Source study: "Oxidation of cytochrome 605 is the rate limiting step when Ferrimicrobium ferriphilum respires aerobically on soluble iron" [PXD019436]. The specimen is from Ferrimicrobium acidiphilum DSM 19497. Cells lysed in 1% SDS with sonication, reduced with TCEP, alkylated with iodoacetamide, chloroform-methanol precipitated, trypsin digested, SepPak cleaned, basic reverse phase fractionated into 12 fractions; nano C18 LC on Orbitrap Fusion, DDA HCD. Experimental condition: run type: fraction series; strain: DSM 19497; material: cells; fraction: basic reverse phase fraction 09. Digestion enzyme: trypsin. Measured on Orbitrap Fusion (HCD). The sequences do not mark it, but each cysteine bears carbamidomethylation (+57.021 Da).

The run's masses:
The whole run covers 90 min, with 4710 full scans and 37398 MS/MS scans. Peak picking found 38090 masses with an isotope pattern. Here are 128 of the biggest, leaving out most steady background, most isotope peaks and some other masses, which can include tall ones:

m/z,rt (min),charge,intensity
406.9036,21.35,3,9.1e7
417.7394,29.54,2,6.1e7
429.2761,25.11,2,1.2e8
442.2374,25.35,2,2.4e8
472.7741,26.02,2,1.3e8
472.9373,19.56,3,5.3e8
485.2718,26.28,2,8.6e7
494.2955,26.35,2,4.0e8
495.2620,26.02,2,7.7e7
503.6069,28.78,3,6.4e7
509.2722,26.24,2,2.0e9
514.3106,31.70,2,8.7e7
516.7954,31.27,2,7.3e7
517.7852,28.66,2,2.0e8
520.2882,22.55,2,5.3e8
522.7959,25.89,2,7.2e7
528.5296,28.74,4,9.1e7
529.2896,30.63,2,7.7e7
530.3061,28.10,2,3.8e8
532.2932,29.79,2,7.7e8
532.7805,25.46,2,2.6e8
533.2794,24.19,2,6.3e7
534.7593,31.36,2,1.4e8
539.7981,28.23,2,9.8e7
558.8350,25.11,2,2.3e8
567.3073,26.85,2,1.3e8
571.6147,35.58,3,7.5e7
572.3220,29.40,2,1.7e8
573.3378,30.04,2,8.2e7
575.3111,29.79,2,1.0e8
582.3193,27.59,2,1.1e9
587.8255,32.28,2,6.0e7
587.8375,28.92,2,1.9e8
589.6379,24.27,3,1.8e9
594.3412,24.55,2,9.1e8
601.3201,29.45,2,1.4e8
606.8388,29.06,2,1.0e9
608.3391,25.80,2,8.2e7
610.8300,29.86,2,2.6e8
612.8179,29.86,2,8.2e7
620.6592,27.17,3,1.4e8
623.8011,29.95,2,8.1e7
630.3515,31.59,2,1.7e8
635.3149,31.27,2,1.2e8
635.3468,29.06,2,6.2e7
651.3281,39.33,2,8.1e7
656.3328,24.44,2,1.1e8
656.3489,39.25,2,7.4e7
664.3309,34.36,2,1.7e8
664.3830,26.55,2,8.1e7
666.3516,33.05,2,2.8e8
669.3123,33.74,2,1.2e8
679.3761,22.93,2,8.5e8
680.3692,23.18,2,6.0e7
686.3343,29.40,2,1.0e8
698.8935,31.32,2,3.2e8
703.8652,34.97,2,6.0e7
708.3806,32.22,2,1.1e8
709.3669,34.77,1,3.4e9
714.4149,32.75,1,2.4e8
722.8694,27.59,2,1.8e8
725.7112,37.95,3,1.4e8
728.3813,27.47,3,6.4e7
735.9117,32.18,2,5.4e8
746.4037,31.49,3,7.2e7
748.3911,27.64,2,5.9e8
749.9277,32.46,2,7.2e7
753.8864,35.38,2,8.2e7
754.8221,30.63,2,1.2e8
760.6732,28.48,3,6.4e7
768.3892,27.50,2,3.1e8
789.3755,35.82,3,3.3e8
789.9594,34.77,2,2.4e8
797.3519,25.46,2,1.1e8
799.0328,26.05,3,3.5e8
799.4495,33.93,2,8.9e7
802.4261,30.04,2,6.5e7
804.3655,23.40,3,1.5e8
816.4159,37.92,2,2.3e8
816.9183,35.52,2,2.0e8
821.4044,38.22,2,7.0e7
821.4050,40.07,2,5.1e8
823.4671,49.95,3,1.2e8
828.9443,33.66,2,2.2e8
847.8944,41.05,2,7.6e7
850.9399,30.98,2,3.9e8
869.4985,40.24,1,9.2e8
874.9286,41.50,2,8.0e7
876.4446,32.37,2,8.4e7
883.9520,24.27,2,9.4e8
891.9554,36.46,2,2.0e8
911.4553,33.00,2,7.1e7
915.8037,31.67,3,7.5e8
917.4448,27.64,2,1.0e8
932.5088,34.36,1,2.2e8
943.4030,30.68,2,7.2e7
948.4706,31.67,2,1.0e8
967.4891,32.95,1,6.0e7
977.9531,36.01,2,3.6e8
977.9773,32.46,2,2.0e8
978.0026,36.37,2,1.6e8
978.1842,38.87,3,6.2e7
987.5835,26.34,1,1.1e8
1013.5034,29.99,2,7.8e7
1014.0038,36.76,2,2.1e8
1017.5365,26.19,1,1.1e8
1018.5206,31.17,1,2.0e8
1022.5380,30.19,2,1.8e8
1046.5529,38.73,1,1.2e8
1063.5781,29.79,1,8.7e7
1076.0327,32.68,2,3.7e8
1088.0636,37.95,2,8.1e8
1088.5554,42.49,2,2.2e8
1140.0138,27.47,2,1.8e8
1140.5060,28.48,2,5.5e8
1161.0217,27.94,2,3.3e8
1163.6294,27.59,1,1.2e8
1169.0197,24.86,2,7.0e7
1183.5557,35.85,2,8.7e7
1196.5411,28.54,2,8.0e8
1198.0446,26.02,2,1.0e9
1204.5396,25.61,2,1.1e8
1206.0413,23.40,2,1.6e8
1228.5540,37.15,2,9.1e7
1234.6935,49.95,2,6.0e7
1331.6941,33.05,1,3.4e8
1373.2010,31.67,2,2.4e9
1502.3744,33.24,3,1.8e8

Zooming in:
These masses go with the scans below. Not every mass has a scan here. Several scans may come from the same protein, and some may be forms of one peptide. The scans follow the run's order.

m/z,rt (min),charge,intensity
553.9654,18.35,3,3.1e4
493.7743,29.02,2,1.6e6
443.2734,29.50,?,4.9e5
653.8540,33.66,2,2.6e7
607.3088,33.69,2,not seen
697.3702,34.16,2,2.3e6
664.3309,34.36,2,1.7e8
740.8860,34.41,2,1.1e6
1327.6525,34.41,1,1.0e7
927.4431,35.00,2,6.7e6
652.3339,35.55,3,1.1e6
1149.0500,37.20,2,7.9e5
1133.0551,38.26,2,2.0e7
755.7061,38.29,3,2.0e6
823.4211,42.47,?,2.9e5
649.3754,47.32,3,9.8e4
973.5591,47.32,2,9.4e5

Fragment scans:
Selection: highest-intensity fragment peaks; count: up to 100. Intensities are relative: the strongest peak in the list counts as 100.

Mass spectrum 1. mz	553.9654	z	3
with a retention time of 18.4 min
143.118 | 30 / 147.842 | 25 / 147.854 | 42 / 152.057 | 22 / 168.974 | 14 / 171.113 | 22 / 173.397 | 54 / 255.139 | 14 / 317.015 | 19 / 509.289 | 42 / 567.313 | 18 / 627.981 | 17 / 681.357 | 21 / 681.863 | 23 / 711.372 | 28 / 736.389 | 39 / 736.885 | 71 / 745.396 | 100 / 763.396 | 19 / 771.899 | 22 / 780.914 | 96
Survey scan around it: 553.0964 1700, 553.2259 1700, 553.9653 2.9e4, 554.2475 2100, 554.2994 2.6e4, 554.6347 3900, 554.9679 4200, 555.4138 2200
Match: VAQEVHTALTTPQHK
How sure: 0.90
From: Serine proteasec (FEAC_10990, A0A0D8FY13)
Assigned peaks:
509.289 y4
711.372 y6
567.313 y10++
681.357 y12++
745.396 y13++
780.914 y14++
171.113 b2
736.389 y13-H2O++
736.885 y13-NH3++
771.899 y14-H2O++
143.118 a2
681.863 y12++ 13C

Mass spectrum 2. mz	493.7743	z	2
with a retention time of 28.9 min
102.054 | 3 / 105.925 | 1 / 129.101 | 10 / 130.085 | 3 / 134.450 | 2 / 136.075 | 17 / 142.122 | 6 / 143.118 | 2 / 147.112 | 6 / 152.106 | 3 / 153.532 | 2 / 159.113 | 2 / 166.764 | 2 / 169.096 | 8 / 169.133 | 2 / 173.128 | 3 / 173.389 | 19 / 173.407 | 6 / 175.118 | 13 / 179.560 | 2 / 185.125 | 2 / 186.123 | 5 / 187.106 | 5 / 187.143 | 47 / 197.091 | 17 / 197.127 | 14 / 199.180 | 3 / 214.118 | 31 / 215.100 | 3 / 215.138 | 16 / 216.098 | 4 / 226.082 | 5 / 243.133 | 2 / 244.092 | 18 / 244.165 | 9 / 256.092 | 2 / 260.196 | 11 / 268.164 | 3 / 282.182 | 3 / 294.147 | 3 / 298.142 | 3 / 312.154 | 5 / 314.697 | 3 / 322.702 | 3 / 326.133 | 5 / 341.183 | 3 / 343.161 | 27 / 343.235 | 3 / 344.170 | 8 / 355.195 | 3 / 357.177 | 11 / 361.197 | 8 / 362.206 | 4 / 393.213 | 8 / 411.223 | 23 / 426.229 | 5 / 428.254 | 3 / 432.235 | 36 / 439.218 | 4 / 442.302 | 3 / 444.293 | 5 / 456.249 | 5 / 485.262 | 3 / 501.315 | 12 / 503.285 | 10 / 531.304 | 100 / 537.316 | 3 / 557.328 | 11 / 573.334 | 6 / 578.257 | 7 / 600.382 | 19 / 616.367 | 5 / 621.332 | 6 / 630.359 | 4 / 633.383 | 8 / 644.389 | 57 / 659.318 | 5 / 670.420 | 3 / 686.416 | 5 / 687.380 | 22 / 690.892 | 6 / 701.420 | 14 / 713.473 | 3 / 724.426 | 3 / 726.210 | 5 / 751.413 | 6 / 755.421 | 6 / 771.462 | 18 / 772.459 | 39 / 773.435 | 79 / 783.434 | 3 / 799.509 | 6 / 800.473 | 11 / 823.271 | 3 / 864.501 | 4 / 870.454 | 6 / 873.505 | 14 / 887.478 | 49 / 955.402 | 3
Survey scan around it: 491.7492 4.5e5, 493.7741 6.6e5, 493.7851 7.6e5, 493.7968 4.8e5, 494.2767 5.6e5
Match: VNEIVAWR
How sure: 0.99
From: UDP-N-acetylenolpyruvoylglucosamine reductase (murB, A0A0D8FWK6)
Assigned peaks:
175.118 y1
361.197 y2
432.235 y3
531.304 y4
644.389 y5
322.702 y5++
773.435 y6
887.478 y7
214.118 b2
343.161 b3
456.249 b4
344.170 y2-NH3
755.421 y6-H2O
870.454 y7-NH3
197.091 b2-NH3
326.133 b3-NH3
439.218 b4-NH3
186.123 a2
485.262 precursor-NH3++
215.138 int. EI-CO
216.098 int. NE-CO
226.082 int. NE-H2O
243.133 int. EI
244.092 int. NE
357.177 int. NEI
102.054 imm. E
Probable co-eluting peptide: VSIGADLVGR [z=2] - b2 187.106, b5 428.254, y4 444.293, y6 630.359, y7 687.380

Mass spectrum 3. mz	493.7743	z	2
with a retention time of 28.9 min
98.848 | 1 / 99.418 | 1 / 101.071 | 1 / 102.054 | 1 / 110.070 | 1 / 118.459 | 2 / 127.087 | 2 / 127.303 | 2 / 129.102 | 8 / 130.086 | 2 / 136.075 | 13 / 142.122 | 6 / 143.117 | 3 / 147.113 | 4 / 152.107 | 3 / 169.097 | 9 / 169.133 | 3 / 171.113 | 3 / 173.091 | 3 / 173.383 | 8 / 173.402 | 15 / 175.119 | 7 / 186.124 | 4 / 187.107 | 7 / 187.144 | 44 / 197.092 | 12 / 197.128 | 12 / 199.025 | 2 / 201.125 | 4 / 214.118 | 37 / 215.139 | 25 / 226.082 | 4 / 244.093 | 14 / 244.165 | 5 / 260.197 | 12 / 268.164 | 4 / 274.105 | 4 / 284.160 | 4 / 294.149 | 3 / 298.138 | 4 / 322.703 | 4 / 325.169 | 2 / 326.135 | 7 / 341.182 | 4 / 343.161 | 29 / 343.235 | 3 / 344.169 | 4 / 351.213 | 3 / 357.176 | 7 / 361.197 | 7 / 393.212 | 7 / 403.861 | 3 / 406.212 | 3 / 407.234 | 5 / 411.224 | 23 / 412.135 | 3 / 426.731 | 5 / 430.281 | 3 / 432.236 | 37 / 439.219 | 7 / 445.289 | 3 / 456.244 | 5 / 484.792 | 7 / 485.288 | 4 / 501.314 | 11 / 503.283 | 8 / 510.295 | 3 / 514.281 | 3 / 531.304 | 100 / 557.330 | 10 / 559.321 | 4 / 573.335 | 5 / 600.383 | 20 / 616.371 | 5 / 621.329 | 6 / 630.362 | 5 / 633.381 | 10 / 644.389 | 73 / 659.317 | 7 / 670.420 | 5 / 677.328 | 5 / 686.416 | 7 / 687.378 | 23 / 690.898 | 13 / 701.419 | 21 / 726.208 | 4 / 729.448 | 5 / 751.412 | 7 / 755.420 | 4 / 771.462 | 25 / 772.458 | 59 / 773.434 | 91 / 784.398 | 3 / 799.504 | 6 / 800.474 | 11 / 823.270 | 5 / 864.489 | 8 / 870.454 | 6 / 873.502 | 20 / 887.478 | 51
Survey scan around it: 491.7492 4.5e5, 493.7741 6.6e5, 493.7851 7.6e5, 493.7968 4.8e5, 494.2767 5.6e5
Same precursor as scan 2 and at about the same time. Recurring here: scan 2's y1, y2, y3, y4, y5, y5++, y6 and y7.
Match: VNEIVAWR
How sure: 0.99
From: UDP-N-acetylenolpyruvoylglucosamine reductase (murB, A0A0D8FWK6)
Assigned peaks:
175.119 y1
361.197 y2
432.236 y3
531.304 y4
644.389 y5
322.703 y5++
773.434 y6
887.478 y7
214.118 b2
343.161 b3
456.244 b4
344.169 y2-NH3
514.281 y4-NH3
755.420 y6-H2O
870.454 y7-NH3
197.092 b2-NH3
326.135 b3-NH3
439.219 b4-NH3
186.124 a2
143.117 int. VA-CO
171.113 int. VA
226.082 int. NE-H2O
244.093 int. NE
357.176 int. NEI
102.054 imm. E

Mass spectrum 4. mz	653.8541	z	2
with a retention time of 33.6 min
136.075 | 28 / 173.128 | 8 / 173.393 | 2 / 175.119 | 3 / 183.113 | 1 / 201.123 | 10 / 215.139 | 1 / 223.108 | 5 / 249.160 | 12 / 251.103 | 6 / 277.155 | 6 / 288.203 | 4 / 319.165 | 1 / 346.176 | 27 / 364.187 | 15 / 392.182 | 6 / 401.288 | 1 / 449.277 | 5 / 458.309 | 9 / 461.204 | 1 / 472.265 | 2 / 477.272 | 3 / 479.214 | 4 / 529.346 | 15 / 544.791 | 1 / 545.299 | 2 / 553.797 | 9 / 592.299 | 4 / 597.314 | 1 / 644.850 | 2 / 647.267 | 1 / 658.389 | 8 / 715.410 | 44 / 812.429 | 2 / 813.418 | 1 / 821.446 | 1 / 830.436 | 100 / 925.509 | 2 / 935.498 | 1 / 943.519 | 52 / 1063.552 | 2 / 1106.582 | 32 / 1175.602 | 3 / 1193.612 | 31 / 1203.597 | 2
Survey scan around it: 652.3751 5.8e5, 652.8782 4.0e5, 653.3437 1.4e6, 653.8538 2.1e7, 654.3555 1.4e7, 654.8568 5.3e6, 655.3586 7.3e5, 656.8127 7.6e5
Match: ISYLDGEAGILR
How sure: 0.99
From: Citrate synthase (aarA, A0A0D8FWD8)
Assigned peaks:
175.119 y1
288.203 y2
401.288 y3
458.309 y4
529.346 y5
658.389 y6
715.410 y7
830.436 y8
943.519 y9
472.265 y9++
1106.582 y10
553.797 y10++
1193.612 y11
597.314 y11++
201.123 b2
364.187 b3
477.272 b4
592.299 b5
812.429 y8-H2O
813.418 y8-NH3
925.509 y9-H2O
544.791 y10-H2O++
1175.602 y11-H2O
183.113 b2-H2O
346.176 b3-H2O
173.128 a2
449.277 a4
644.850 precursor-H2O++
223.108 int. SY-CO
249.160 int. YL-CO
251.103 int. SY
277.155 int. YL
392.182 int. YLD
479.214 int. SYLD
136.075 imm. Y

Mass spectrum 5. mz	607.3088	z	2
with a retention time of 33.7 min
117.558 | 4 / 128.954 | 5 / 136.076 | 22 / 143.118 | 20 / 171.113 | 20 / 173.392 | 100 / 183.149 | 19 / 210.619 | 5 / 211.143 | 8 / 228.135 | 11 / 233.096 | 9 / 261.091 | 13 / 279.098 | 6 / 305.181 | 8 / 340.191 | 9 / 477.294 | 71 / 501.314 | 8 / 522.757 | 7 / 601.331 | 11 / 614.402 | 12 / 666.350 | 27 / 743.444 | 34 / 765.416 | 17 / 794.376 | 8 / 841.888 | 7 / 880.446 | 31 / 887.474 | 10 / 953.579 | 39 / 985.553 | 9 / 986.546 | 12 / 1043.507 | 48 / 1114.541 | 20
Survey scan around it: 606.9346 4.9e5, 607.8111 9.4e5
Match: VAYDVFDVTGK
How sure: 0.99
From: Citrate synthase (aarA, A0A0D8FWD8)
Assigned peaks:
305.181 y3
666.350 y6
765.416 y7
880.446 y8
1043.507 y9
1114.541 y10
171.113 b2
143.118 a2
136.076 imm. Y

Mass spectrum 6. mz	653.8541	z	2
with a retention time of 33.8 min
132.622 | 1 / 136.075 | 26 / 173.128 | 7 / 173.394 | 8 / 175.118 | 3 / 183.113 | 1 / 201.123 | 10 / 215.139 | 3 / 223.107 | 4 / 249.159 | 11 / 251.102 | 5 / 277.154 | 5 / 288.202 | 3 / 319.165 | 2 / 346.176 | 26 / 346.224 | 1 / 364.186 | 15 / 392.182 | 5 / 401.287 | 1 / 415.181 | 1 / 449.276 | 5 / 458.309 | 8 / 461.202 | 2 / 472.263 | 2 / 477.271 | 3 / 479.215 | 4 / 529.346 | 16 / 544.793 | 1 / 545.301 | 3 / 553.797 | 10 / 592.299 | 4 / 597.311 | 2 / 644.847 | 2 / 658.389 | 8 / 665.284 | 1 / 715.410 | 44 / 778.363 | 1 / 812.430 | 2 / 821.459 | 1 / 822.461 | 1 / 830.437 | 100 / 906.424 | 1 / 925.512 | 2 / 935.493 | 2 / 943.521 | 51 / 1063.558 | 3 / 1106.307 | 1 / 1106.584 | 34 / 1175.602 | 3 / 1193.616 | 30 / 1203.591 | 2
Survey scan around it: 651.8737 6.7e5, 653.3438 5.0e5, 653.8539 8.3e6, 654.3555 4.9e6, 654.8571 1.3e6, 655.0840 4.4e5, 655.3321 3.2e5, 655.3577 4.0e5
The same precursor as scan 4 and at about the same time. The peaks in common include that scan's y7, y8, y9, y9++, y10, y10++, y11 and y11++.
Match: ISYLDGEAGILR
How sure: 0.99
From: Citrate synthase (aarA, A0A0D8FWD8)
Assigned peaks:
175.118 y1
288.202 y2
401.287 y3
458.309 y4
529.346 y5
658.389 y6
715.410 y7
830.437 y8
943.521 y9
472.263 y9++
1106.584 y10
553.797 y10++
1193.616 y11
597.311 y11++
201.123 b2
364.186 b3
477.271 b4
592.299 b5
778.363 b7
906.424 b9
812.430 y8-H2O
925.512 y9-H2O
544.793 y10-H2O++
1175.602 y11-H2O
183.113 b2-H2O
346.176 b3-H2O
173.128 a2
449.276 a4
644.847 precursor-H2O++
223.107 int. SY-CO
249.159 int. YL-CO
251.102 int. SY
277.154 int. YL
392.182 int. YLD
415.181 int. LDGE
479.215 int. SYLD
136.075 imm. Y

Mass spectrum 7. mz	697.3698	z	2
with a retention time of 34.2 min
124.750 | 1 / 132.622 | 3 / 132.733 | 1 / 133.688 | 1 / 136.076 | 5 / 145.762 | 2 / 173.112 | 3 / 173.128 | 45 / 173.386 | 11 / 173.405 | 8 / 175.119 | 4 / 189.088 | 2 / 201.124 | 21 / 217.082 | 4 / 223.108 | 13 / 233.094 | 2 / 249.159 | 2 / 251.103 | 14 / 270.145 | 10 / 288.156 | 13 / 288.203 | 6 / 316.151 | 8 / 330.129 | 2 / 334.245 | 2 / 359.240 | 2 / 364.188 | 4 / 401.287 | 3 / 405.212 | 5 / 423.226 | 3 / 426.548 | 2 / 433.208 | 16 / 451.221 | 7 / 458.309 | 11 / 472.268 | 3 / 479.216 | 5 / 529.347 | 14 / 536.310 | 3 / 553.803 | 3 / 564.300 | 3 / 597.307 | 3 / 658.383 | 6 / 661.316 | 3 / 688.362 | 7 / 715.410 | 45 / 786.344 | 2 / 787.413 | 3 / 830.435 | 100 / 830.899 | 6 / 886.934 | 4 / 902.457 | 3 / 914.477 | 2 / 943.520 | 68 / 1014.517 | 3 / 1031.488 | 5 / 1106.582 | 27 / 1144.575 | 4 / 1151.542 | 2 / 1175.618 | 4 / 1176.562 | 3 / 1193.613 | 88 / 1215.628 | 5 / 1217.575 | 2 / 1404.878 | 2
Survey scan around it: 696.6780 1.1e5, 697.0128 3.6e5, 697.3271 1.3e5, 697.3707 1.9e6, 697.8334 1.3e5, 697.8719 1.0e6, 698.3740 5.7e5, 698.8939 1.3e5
Compared with scan 4, the neutral mass is about 87.03 Da heavier. Recurring here: scan 4's y7, y8, y9, y9++, y10, y10++, y11 and y11++. Moved by the same mass: that scan's b2 to 288.156 (b3 here), b3 to 451.221 (b4 here), b4 to 564.300 (b5 here).
Match: SISYLDGEAGILR
How sure: 0.99
From: Citrate synthase (aarA, A0A0D8FWD8)
Assigned peaks:
175.119 y1
288.203 y2
401.287 y3
458.309 y4
529.347 y5
658.383 y6
715.410 y7
830.435 y8
943.520 y9
472.268 y9++
1106.582 y10
553.803 y10++
1193.613 y11
597.307 y11++
201.124 b2
288.156 b3
451.221 b4
564.300 b5
1175.618 y11-H2O
270.145 b3-H2O
433.208 b4-H2O
661.316 b6-H2O
173.128 a2
423.226 a4
536.310 a5
688.362 precursor-H2O++
223.108 int. SY-CO
233.094 int. SY-H2O
251.103 int. SY
364.188 int. ISY
479.216 int. SYLD
136.076 imm. Y

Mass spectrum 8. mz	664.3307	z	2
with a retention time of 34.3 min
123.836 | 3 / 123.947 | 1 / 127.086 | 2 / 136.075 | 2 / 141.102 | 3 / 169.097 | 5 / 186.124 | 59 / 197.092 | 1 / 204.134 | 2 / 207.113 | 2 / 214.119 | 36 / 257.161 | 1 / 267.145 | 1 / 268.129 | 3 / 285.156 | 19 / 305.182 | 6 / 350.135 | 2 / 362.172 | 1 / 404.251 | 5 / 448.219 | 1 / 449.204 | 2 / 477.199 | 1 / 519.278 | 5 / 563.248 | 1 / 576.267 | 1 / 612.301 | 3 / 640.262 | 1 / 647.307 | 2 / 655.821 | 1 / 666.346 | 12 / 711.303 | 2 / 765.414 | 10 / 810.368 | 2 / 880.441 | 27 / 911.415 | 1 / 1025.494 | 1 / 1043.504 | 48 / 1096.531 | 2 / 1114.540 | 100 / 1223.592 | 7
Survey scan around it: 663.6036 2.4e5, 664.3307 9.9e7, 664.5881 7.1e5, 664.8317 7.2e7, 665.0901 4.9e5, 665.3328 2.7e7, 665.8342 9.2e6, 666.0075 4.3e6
Against scan 5, this peptide measures about 114.04 Da heavier. Recurring here: that scan's y3, y6, y7, y8, y9 and y10. Shifted by that mass: that scan's b2 to 285.156 (b3 here).
Match: NVAYDVFDVTGK
How sure: 0.99
From: Citrate synthase (aarA, A0A0D8FWD8)
Assigned peaks:
204.134 y2
305.182 y3
404.251 y4
519.278 y5
666.346 y6
765.414 y7
880.441 y8
1043.504 y9
1114.540 y10
214.119 b2
285.156 b3
448.219 b4
563.248 b5
1025.494 y9-H2O
1096.531 y10-H2O
197.092 b2-NH3
267.145 b3-H2O
268.129 b3-NH3
186.124 a2
257.161 a3
655.821 precursor-NH3++
350.135 int. AYD
362.172 int. DVF
449.204 int. VAYD
477.199 int. DVFD
136.075 imm. Y

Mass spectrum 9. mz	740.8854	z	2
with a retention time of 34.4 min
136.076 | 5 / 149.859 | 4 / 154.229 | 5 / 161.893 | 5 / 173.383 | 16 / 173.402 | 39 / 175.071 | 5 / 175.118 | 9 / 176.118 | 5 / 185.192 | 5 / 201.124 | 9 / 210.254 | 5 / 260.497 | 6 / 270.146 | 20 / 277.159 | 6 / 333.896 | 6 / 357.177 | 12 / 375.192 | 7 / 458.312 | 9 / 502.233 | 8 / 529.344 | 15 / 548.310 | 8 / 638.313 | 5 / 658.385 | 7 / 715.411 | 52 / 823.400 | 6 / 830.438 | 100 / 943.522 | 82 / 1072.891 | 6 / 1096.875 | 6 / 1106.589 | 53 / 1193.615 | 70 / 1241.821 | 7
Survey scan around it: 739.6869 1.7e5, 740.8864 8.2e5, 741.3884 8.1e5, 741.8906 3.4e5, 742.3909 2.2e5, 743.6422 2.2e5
Against scan 7, this peptide measures about 87.03 Da heavier. Shared peaks include scan 7's y4, y5, y6, y7, y8, y9, y10 and y11. Moved by the same mass: that scan's b3 to 375.192 (b4 here).
Match: SSISYLDGEAGILR
How sure: 0.99
From: Citrate synthase (aarA, A0A0D8FWD8)
Assigned peaks:
175.118 y1
458.312 y4
529.344 y5
658.385 y6
715.411 y7
830.438 y8
943.522 y9
1106.589 y10
1193.615 y11
175.071 b2
375.192 b4
270.146 b3-H2O
357.177 b4-H2O
201.124 int. SI
136.076 imm. Y

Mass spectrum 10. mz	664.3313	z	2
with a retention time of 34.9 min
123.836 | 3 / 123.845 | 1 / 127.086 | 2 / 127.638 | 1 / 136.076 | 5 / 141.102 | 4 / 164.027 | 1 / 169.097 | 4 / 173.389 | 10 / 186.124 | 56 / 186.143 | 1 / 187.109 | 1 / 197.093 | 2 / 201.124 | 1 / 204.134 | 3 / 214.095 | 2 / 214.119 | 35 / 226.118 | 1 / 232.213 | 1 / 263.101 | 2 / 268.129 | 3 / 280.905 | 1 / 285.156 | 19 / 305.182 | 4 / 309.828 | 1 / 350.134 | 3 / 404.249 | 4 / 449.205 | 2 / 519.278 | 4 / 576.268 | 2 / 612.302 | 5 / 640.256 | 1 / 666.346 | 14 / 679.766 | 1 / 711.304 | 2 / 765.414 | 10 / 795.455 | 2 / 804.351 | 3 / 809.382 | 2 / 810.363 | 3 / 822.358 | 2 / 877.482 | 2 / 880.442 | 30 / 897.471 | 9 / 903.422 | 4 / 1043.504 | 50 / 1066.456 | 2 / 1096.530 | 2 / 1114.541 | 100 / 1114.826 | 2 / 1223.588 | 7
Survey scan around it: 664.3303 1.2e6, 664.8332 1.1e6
Same precursor as scan 8. The peaks in common include scan 8's y3, y4, y5, y6, y7, y8, y9 and y10.
Match: NVAYDVFDVTGK
How sure: 0.99
From: Citrate synthase (aarA, A0A0D8FWD8)
Assigned peaks:
204.134 y2
305.182 y3
404.249 y4
519.278 y5
666.346 y6
765.414 y7
880.442 y8
1043.504 y9
1114.541 y10
214.119 b2
285.156 b3
809.382 b7
187.109 y2-NH3
1096.530 y10-H2O
197.093 b2-NH3
268.129 b3-NH3
186.124 a2
201.124 int. VT
263.101 int. FD
350.134 int. AYD
449.205 int. VAYD
136.076 imm. Y

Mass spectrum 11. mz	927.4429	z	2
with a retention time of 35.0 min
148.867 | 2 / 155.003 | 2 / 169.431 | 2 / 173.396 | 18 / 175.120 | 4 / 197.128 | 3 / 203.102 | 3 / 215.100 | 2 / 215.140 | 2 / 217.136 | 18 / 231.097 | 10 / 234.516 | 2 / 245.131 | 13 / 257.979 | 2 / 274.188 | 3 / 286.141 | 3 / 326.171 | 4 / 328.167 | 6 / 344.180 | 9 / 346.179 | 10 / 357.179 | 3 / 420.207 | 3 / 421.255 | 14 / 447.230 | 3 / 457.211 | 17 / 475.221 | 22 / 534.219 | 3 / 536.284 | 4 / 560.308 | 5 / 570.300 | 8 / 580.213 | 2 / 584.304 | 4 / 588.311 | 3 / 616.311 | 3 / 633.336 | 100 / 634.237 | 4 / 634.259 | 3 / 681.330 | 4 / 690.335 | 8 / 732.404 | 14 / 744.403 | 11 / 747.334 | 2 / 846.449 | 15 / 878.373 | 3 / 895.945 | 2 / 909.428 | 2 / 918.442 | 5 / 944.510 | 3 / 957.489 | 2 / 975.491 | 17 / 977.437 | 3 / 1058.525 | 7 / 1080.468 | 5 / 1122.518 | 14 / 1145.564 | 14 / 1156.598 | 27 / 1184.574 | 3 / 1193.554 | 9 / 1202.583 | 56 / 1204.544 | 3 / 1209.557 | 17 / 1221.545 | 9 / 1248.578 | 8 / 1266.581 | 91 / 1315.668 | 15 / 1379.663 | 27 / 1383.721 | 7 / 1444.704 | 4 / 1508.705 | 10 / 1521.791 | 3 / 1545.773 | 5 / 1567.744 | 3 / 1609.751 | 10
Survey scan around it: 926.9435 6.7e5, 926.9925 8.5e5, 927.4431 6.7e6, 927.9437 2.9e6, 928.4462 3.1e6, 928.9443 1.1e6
Match: MLTEIGSM[+15.9949]ENVPDFVR
How sure: 0.99
From: Citrate synthase (aarA, A0A0D8FWD8)
Assigned peaks:
175.120 y1
274.188 y2
421.255 y3
536.284 y4
633.336 y5
732.404 y6
846.449 y7
975.491 y8
1122.518 y9
1209.557 y10
1266.581 y11
1379.663 y12
690.335 y12++
1508.705 y13
1609.751 y14
245.131 b2
346.179 b3
475.221 b4
588.311 b5
1221.545 b11
616.311 y5-NH3
1058.525 y9-CH4SO
1145.564 y10-CH4SO
1202.583 y11-CH4SO
1248.578 y11-H2O
1315.668 y12-CH4SO
681.330 y12-H2O++
1444.704 y13-CH4SO
328.167 b3-H2O
457.211 b4-H2O
570.300 b5-H2O
217.136 a2
447.230 a4
560.308 a5
1193.554 a11
918.442 precursor-H2O++
197.128 int. VP
203.102 int. TE-CO
215.140 int. LT
231.097 int. TE
326.171 int. LTE-H2O
344.180 int. LTE

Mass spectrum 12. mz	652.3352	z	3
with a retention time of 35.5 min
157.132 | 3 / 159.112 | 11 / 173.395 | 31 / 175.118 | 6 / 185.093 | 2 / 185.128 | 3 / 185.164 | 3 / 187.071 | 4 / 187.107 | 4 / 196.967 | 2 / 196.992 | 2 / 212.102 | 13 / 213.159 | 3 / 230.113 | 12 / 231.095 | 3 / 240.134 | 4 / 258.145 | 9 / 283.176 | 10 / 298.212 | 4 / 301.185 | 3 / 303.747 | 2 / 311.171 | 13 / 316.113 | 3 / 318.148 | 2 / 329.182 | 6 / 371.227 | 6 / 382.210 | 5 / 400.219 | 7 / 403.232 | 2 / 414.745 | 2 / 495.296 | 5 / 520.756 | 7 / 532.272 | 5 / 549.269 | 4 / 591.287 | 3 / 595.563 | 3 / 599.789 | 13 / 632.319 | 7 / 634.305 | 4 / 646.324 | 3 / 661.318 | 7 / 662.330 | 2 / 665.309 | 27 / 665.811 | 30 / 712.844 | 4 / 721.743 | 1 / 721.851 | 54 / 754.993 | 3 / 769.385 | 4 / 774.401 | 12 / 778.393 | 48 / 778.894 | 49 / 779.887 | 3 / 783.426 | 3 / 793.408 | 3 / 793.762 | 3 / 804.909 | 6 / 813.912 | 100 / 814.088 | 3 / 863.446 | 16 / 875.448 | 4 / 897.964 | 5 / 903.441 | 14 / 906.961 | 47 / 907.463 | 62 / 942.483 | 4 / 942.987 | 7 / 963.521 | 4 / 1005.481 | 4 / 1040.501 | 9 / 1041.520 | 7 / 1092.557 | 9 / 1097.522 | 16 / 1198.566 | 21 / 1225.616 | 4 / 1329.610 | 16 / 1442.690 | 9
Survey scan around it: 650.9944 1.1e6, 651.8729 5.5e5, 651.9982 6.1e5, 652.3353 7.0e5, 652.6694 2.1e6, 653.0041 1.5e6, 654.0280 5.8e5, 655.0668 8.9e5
Match: AASVAILMTGHELEEIDR
How sure: 0.99
From: Putative ABC transporter ATP-binding protein YbhF (ybhF1, A0A0D8FQQ9)
Assigned peaks:
175.118 y1
403.232 y3
532.272 y4
661.318 y5
774.401 y6
903.441 y7
1040.501 y8
520.756 y8++
1097.522 y9
549.269 y9++
1198.566 y10
599.789 y10++
1329.610 y11
665.309 y11++
1442.690 y12
721.851 y12++
778.393 y13++
813.912 y14++
863.446 y15++
906.961 y16++
942.483 y17++
230.113 b3
329.182 b4
400.219 b5
712.844 y12-H2O++
769.385 y13-H2O++
804.909 y14-H2O++
897.964 y16-H2O++
212.102 b3-H2O
311.171 b4-H2O
382.210 b5-H2O
495.296 b6-H2O
301.185 a4
157.132 int. AI-CO
159.112 int. SV-CO
185.128 int. AI
187.107 int. SV
240.134 int. ASV-H2O
258.145 int. ASV
298.212 int. AIL
371.227 int. SVAI
665.811 y11++ 13C
778.894 y13++ 13C
907.463 y16++ 13C
942.987 y17++ 13C

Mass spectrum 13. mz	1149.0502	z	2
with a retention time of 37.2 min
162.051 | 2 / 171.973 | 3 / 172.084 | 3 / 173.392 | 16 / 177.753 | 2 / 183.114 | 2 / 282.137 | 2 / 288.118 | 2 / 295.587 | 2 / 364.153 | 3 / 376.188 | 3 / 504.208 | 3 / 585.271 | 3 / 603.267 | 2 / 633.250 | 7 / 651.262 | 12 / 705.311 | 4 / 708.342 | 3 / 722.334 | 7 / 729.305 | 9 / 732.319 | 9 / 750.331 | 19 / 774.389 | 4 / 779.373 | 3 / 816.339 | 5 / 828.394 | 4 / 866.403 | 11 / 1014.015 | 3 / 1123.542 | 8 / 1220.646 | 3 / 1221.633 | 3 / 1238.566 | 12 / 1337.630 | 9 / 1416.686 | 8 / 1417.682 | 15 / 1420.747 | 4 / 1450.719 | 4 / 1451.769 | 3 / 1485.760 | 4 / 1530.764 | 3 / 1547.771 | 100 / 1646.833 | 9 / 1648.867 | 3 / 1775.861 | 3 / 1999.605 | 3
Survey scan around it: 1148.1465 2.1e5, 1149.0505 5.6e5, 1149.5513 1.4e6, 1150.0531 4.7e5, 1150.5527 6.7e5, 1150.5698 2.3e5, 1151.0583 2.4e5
Match: TGESFEVPIVDGTVSAQQW[+31.9898]SK
How sure: 0.85
From: Citrate synthase (aarA, A0A0D8FWD8)
Assigned peaks:
708.342 y5
779.373 y6
866.403 y7
1123.542 y10
1238.566 y11
1337.630 y12
1450.719 y13
1547.771 y14
774.389 y14++
1646.833 y15
1775.861 y16
288.118 b3
651.262 b6
750.331 b7
1530.764 y14-NH3
504.208 b5-H2O
633.250 b6-H2O
732.319 b7-H2O
722.334 a7
364.153 int. ESF
376.188 int. FEV

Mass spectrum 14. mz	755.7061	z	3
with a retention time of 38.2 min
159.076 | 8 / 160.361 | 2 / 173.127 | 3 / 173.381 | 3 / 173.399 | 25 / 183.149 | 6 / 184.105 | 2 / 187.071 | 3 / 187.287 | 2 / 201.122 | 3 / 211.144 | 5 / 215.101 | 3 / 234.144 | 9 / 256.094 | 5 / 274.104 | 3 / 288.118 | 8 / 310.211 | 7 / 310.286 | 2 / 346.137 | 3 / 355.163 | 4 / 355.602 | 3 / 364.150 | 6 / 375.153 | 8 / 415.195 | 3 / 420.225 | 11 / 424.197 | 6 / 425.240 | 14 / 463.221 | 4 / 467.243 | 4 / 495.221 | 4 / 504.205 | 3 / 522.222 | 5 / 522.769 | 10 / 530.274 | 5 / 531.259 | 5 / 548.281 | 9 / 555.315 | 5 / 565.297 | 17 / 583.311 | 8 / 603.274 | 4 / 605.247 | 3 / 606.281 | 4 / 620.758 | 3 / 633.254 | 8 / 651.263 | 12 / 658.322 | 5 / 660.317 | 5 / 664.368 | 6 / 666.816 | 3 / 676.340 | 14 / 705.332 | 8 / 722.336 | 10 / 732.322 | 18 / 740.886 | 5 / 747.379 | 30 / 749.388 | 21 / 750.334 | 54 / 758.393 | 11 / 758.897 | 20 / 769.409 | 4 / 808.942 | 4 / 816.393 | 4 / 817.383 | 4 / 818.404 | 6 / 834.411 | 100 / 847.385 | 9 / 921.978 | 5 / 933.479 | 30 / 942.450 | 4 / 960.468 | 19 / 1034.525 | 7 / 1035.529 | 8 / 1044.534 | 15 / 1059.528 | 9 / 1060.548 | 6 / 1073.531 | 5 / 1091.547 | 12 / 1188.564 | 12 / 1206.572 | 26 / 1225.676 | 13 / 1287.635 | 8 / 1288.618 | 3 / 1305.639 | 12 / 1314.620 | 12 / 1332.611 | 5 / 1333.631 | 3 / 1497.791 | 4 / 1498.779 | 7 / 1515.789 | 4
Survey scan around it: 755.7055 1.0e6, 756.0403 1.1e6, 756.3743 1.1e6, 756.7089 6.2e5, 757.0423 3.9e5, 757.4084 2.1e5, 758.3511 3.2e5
Relative to scan 13, this peptide measures about 31.99 Da lighter. The peaks in common include scan 13's b3, b6 and b7. Shifted by that mass: that scan's y5 to 676.340, y6 to 747.379, y7 to 834.411, y10 to 1091.547, y11 to 1206.572.
Match: TGESFEVPIVDGTVSAQQWSK
How sure: 0.99
From: Citrate synthase (aarA, A0A0D8FWD8)
Assigned peaks:
234.144 y2
420.225 y3
548.281 y4
676.340 y5
747.379 y6
834.411 y7
933.479 y8
467.243 y8++
1034.525 y9
1091.547 y10
1206.572 y11
1305.639 y12
1515.789 y14
758.393 y14++
159.076 b2
288.118 b3
375.153 b4
522.222 b5
651.263 b6
750.334 b7
847.385 b8
960.468 b9
1059.528 b10
530.274 y4-H2O
531.259 y4-NH3
658.322 y5-H2O
816.393 y7-H2O
817.383 y7-NH3
1073.531 y10-H2O
1188.564 y11-H2O
1287.635 y12-H2O
1288.618 y12-NH3
749.388 y14-H2O++
504.205 b5-H2O
633.254 b6-H2O
732.322 b7-H2O
942.450 b9-H2O
1314.620 b13-H2O
722.336 a7
173.127 int. TV-CO
183.149 int. PI-CO
187.071 int. GE
201.122 int. TV
211.144 int. PI
215.101 int. VD
256.094 int. GES-H2O
274.104 int. GES
310.211 int. VPI
346.137 int. ESF-H2O
364.150 int. ESF
415.195 int. SAQQ
425.240 int. PIVD
463.221 int. SFEV
583.311 int. PIVDGT
1035.529 y9 13C

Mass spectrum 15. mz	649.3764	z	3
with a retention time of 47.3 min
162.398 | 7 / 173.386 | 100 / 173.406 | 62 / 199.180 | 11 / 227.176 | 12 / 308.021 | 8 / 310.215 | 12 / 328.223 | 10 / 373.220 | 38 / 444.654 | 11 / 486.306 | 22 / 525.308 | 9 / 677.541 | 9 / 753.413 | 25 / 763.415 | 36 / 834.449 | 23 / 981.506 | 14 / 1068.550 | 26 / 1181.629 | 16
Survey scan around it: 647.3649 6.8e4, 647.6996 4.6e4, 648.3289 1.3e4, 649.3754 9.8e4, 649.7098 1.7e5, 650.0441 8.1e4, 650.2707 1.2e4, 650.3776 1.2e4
Match: LLTIPAGVISFANYLPTR
How sure: 0.99
From: Mycothiol-dependent maleylpyruvate isomerase metal-binding domain-containing protein (FEAC_10600, A0A0D8FV24)
Assigned peaks:
373.220 y3
486.306 y4
763.415 y6
834.449 y7
981.506 y8
1068.550 y9
1181.629 y10
753.413 y14++
227.176 b2
328.223 b3
310.215 b3-H2O
199.180 a2
525.308 int. PAGVIS

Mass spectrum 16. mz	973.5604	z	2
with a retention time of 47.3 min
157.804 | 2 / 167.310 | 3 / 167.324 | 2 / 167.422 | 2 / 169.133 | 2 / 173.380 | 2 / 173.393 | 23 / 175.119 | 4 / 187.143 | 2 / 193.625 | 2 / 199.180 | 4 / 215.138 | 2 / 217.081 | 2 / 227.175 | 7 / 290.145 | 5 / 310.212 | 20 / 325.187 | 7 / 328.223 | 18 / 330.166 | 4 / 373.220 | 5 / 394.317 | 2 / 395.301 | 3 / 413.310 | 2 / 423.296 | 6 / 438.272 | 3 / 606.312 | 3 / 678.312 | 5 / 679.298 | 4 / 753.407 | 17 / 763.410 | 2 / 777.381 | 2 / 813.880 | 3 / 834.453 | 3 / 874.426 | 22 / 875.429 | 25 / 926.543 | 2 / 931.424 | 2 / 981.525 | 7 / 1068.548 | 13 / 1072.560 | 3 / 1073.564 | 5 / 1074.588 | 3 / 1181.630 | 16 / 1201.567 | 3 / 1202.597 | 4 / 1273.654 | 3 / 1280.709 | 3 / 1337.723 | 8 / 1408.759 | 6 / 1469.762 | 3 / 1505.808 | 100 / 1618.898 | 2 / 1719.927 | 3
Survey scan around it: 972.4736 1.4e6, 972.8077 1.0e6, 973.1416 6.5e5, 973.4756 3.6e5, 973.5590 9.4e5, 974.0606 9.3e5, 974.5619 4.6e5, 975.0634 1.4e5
The same neutral mass as scan 15, in a different charge state and at about the same time. The peaks in common include that scan's b3, y3, y6, y7, y8, y9, y10 and y14++.
Match: LLTIPAGVISFANYLPTR
How sure: 0.99
From: Mycothiol-dependent maleylpyruvate isomerase metal-binding domain-containing protein (FEAC_10600, A0A0D8FV24)
Assigned peaks:
175.119 y1
373.220 y3
763.410 y6
834.453 y7
981.525 y8
1068.548 y9
1181.630 y10
1280.709 y11
1337.723 y12
1408.759 y13
1505.808 y14
753.407 y14++
1618.898 y15
1719.927 y16
227.175 b2
328.223 b3
310.212 b3-H2O
423.296 b4-H2O
199.180 a2
187.143 int. LT-CO
215.138 int. LT
325.187 int. PAGV
438.272 int. PAGVI
Probable co-eluting peptide: TDLYLADEMFITGTAAEVVPVSSVDDR [z=3] - b2 217.081, y2 290.145, b3 330.166, b5 606.312, y8 874.426, y10 1072.560

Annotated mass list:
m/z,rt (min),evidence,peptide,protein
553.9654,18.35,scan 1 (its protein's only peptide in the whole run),VAQEVHTALTTPQHK,Serine proteasec (A0A0D8FY13) (rests on one peptide)
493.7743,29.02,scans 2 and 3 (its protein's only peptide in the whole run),VNEIVAWR,murB (rests on one peptide)
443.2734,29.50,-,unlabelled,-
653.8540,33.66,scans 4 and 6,ISYLDGEAGILR,aarA
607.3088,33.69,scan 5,VAYDVFDVTGK,aarA
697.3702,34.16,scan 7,SISYLDGEAGILR,aarA
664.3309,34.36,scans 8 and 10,NVAYDVFDVTGK,aarA
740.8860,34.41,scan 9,SSISYLDGEAGILR,aarA
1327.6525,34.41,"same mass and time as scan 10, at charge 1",NVAYDVFDVTGK,aarA
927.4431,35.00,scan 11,MLTEIGSM[+15.9949]ENVPDFVR,aarA
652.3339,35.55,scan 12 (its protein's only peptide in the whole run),AASVAILMTGHELEEIDR,ybhF1 (rests on one peptide)
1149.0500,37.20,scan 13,TGESFEVPIVDGTVSAQQW[+31.9898]SK,aarA
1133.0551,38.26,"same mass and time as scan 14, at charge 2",TGESFEVPIVDGTVSAQQWSK,aarA
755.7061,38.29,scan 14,TGESFEVPIVDGTVSAQQWSK,aarA
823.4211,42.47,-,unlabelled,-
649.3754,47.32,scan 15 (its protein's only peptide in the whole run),LLTIPAGVISFANYLPTR,Mycothiol-dependent maleylpyruvate isomerase metal-binding domain-containing protein (A0A0D8FV24) (rests on one peptide)
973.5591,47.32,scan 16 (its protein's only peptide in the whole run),LLTIPAGVISFANYLPTR,Mycothiol-dependent maleylpyruvate isomerase metal-binding domain-containing protein (A0A0D8FV24) (rests on one peptide)

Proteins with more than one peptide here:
- Scans 4, 5, 6, 7, 8, 9, 10, 11, 13 and 14: 7 peptides of Citrate synthase (aarA, A0A0D8FWD8). These scans cover residues 12-32, 52-65, 273-288 and 317-328 of its 422 residues.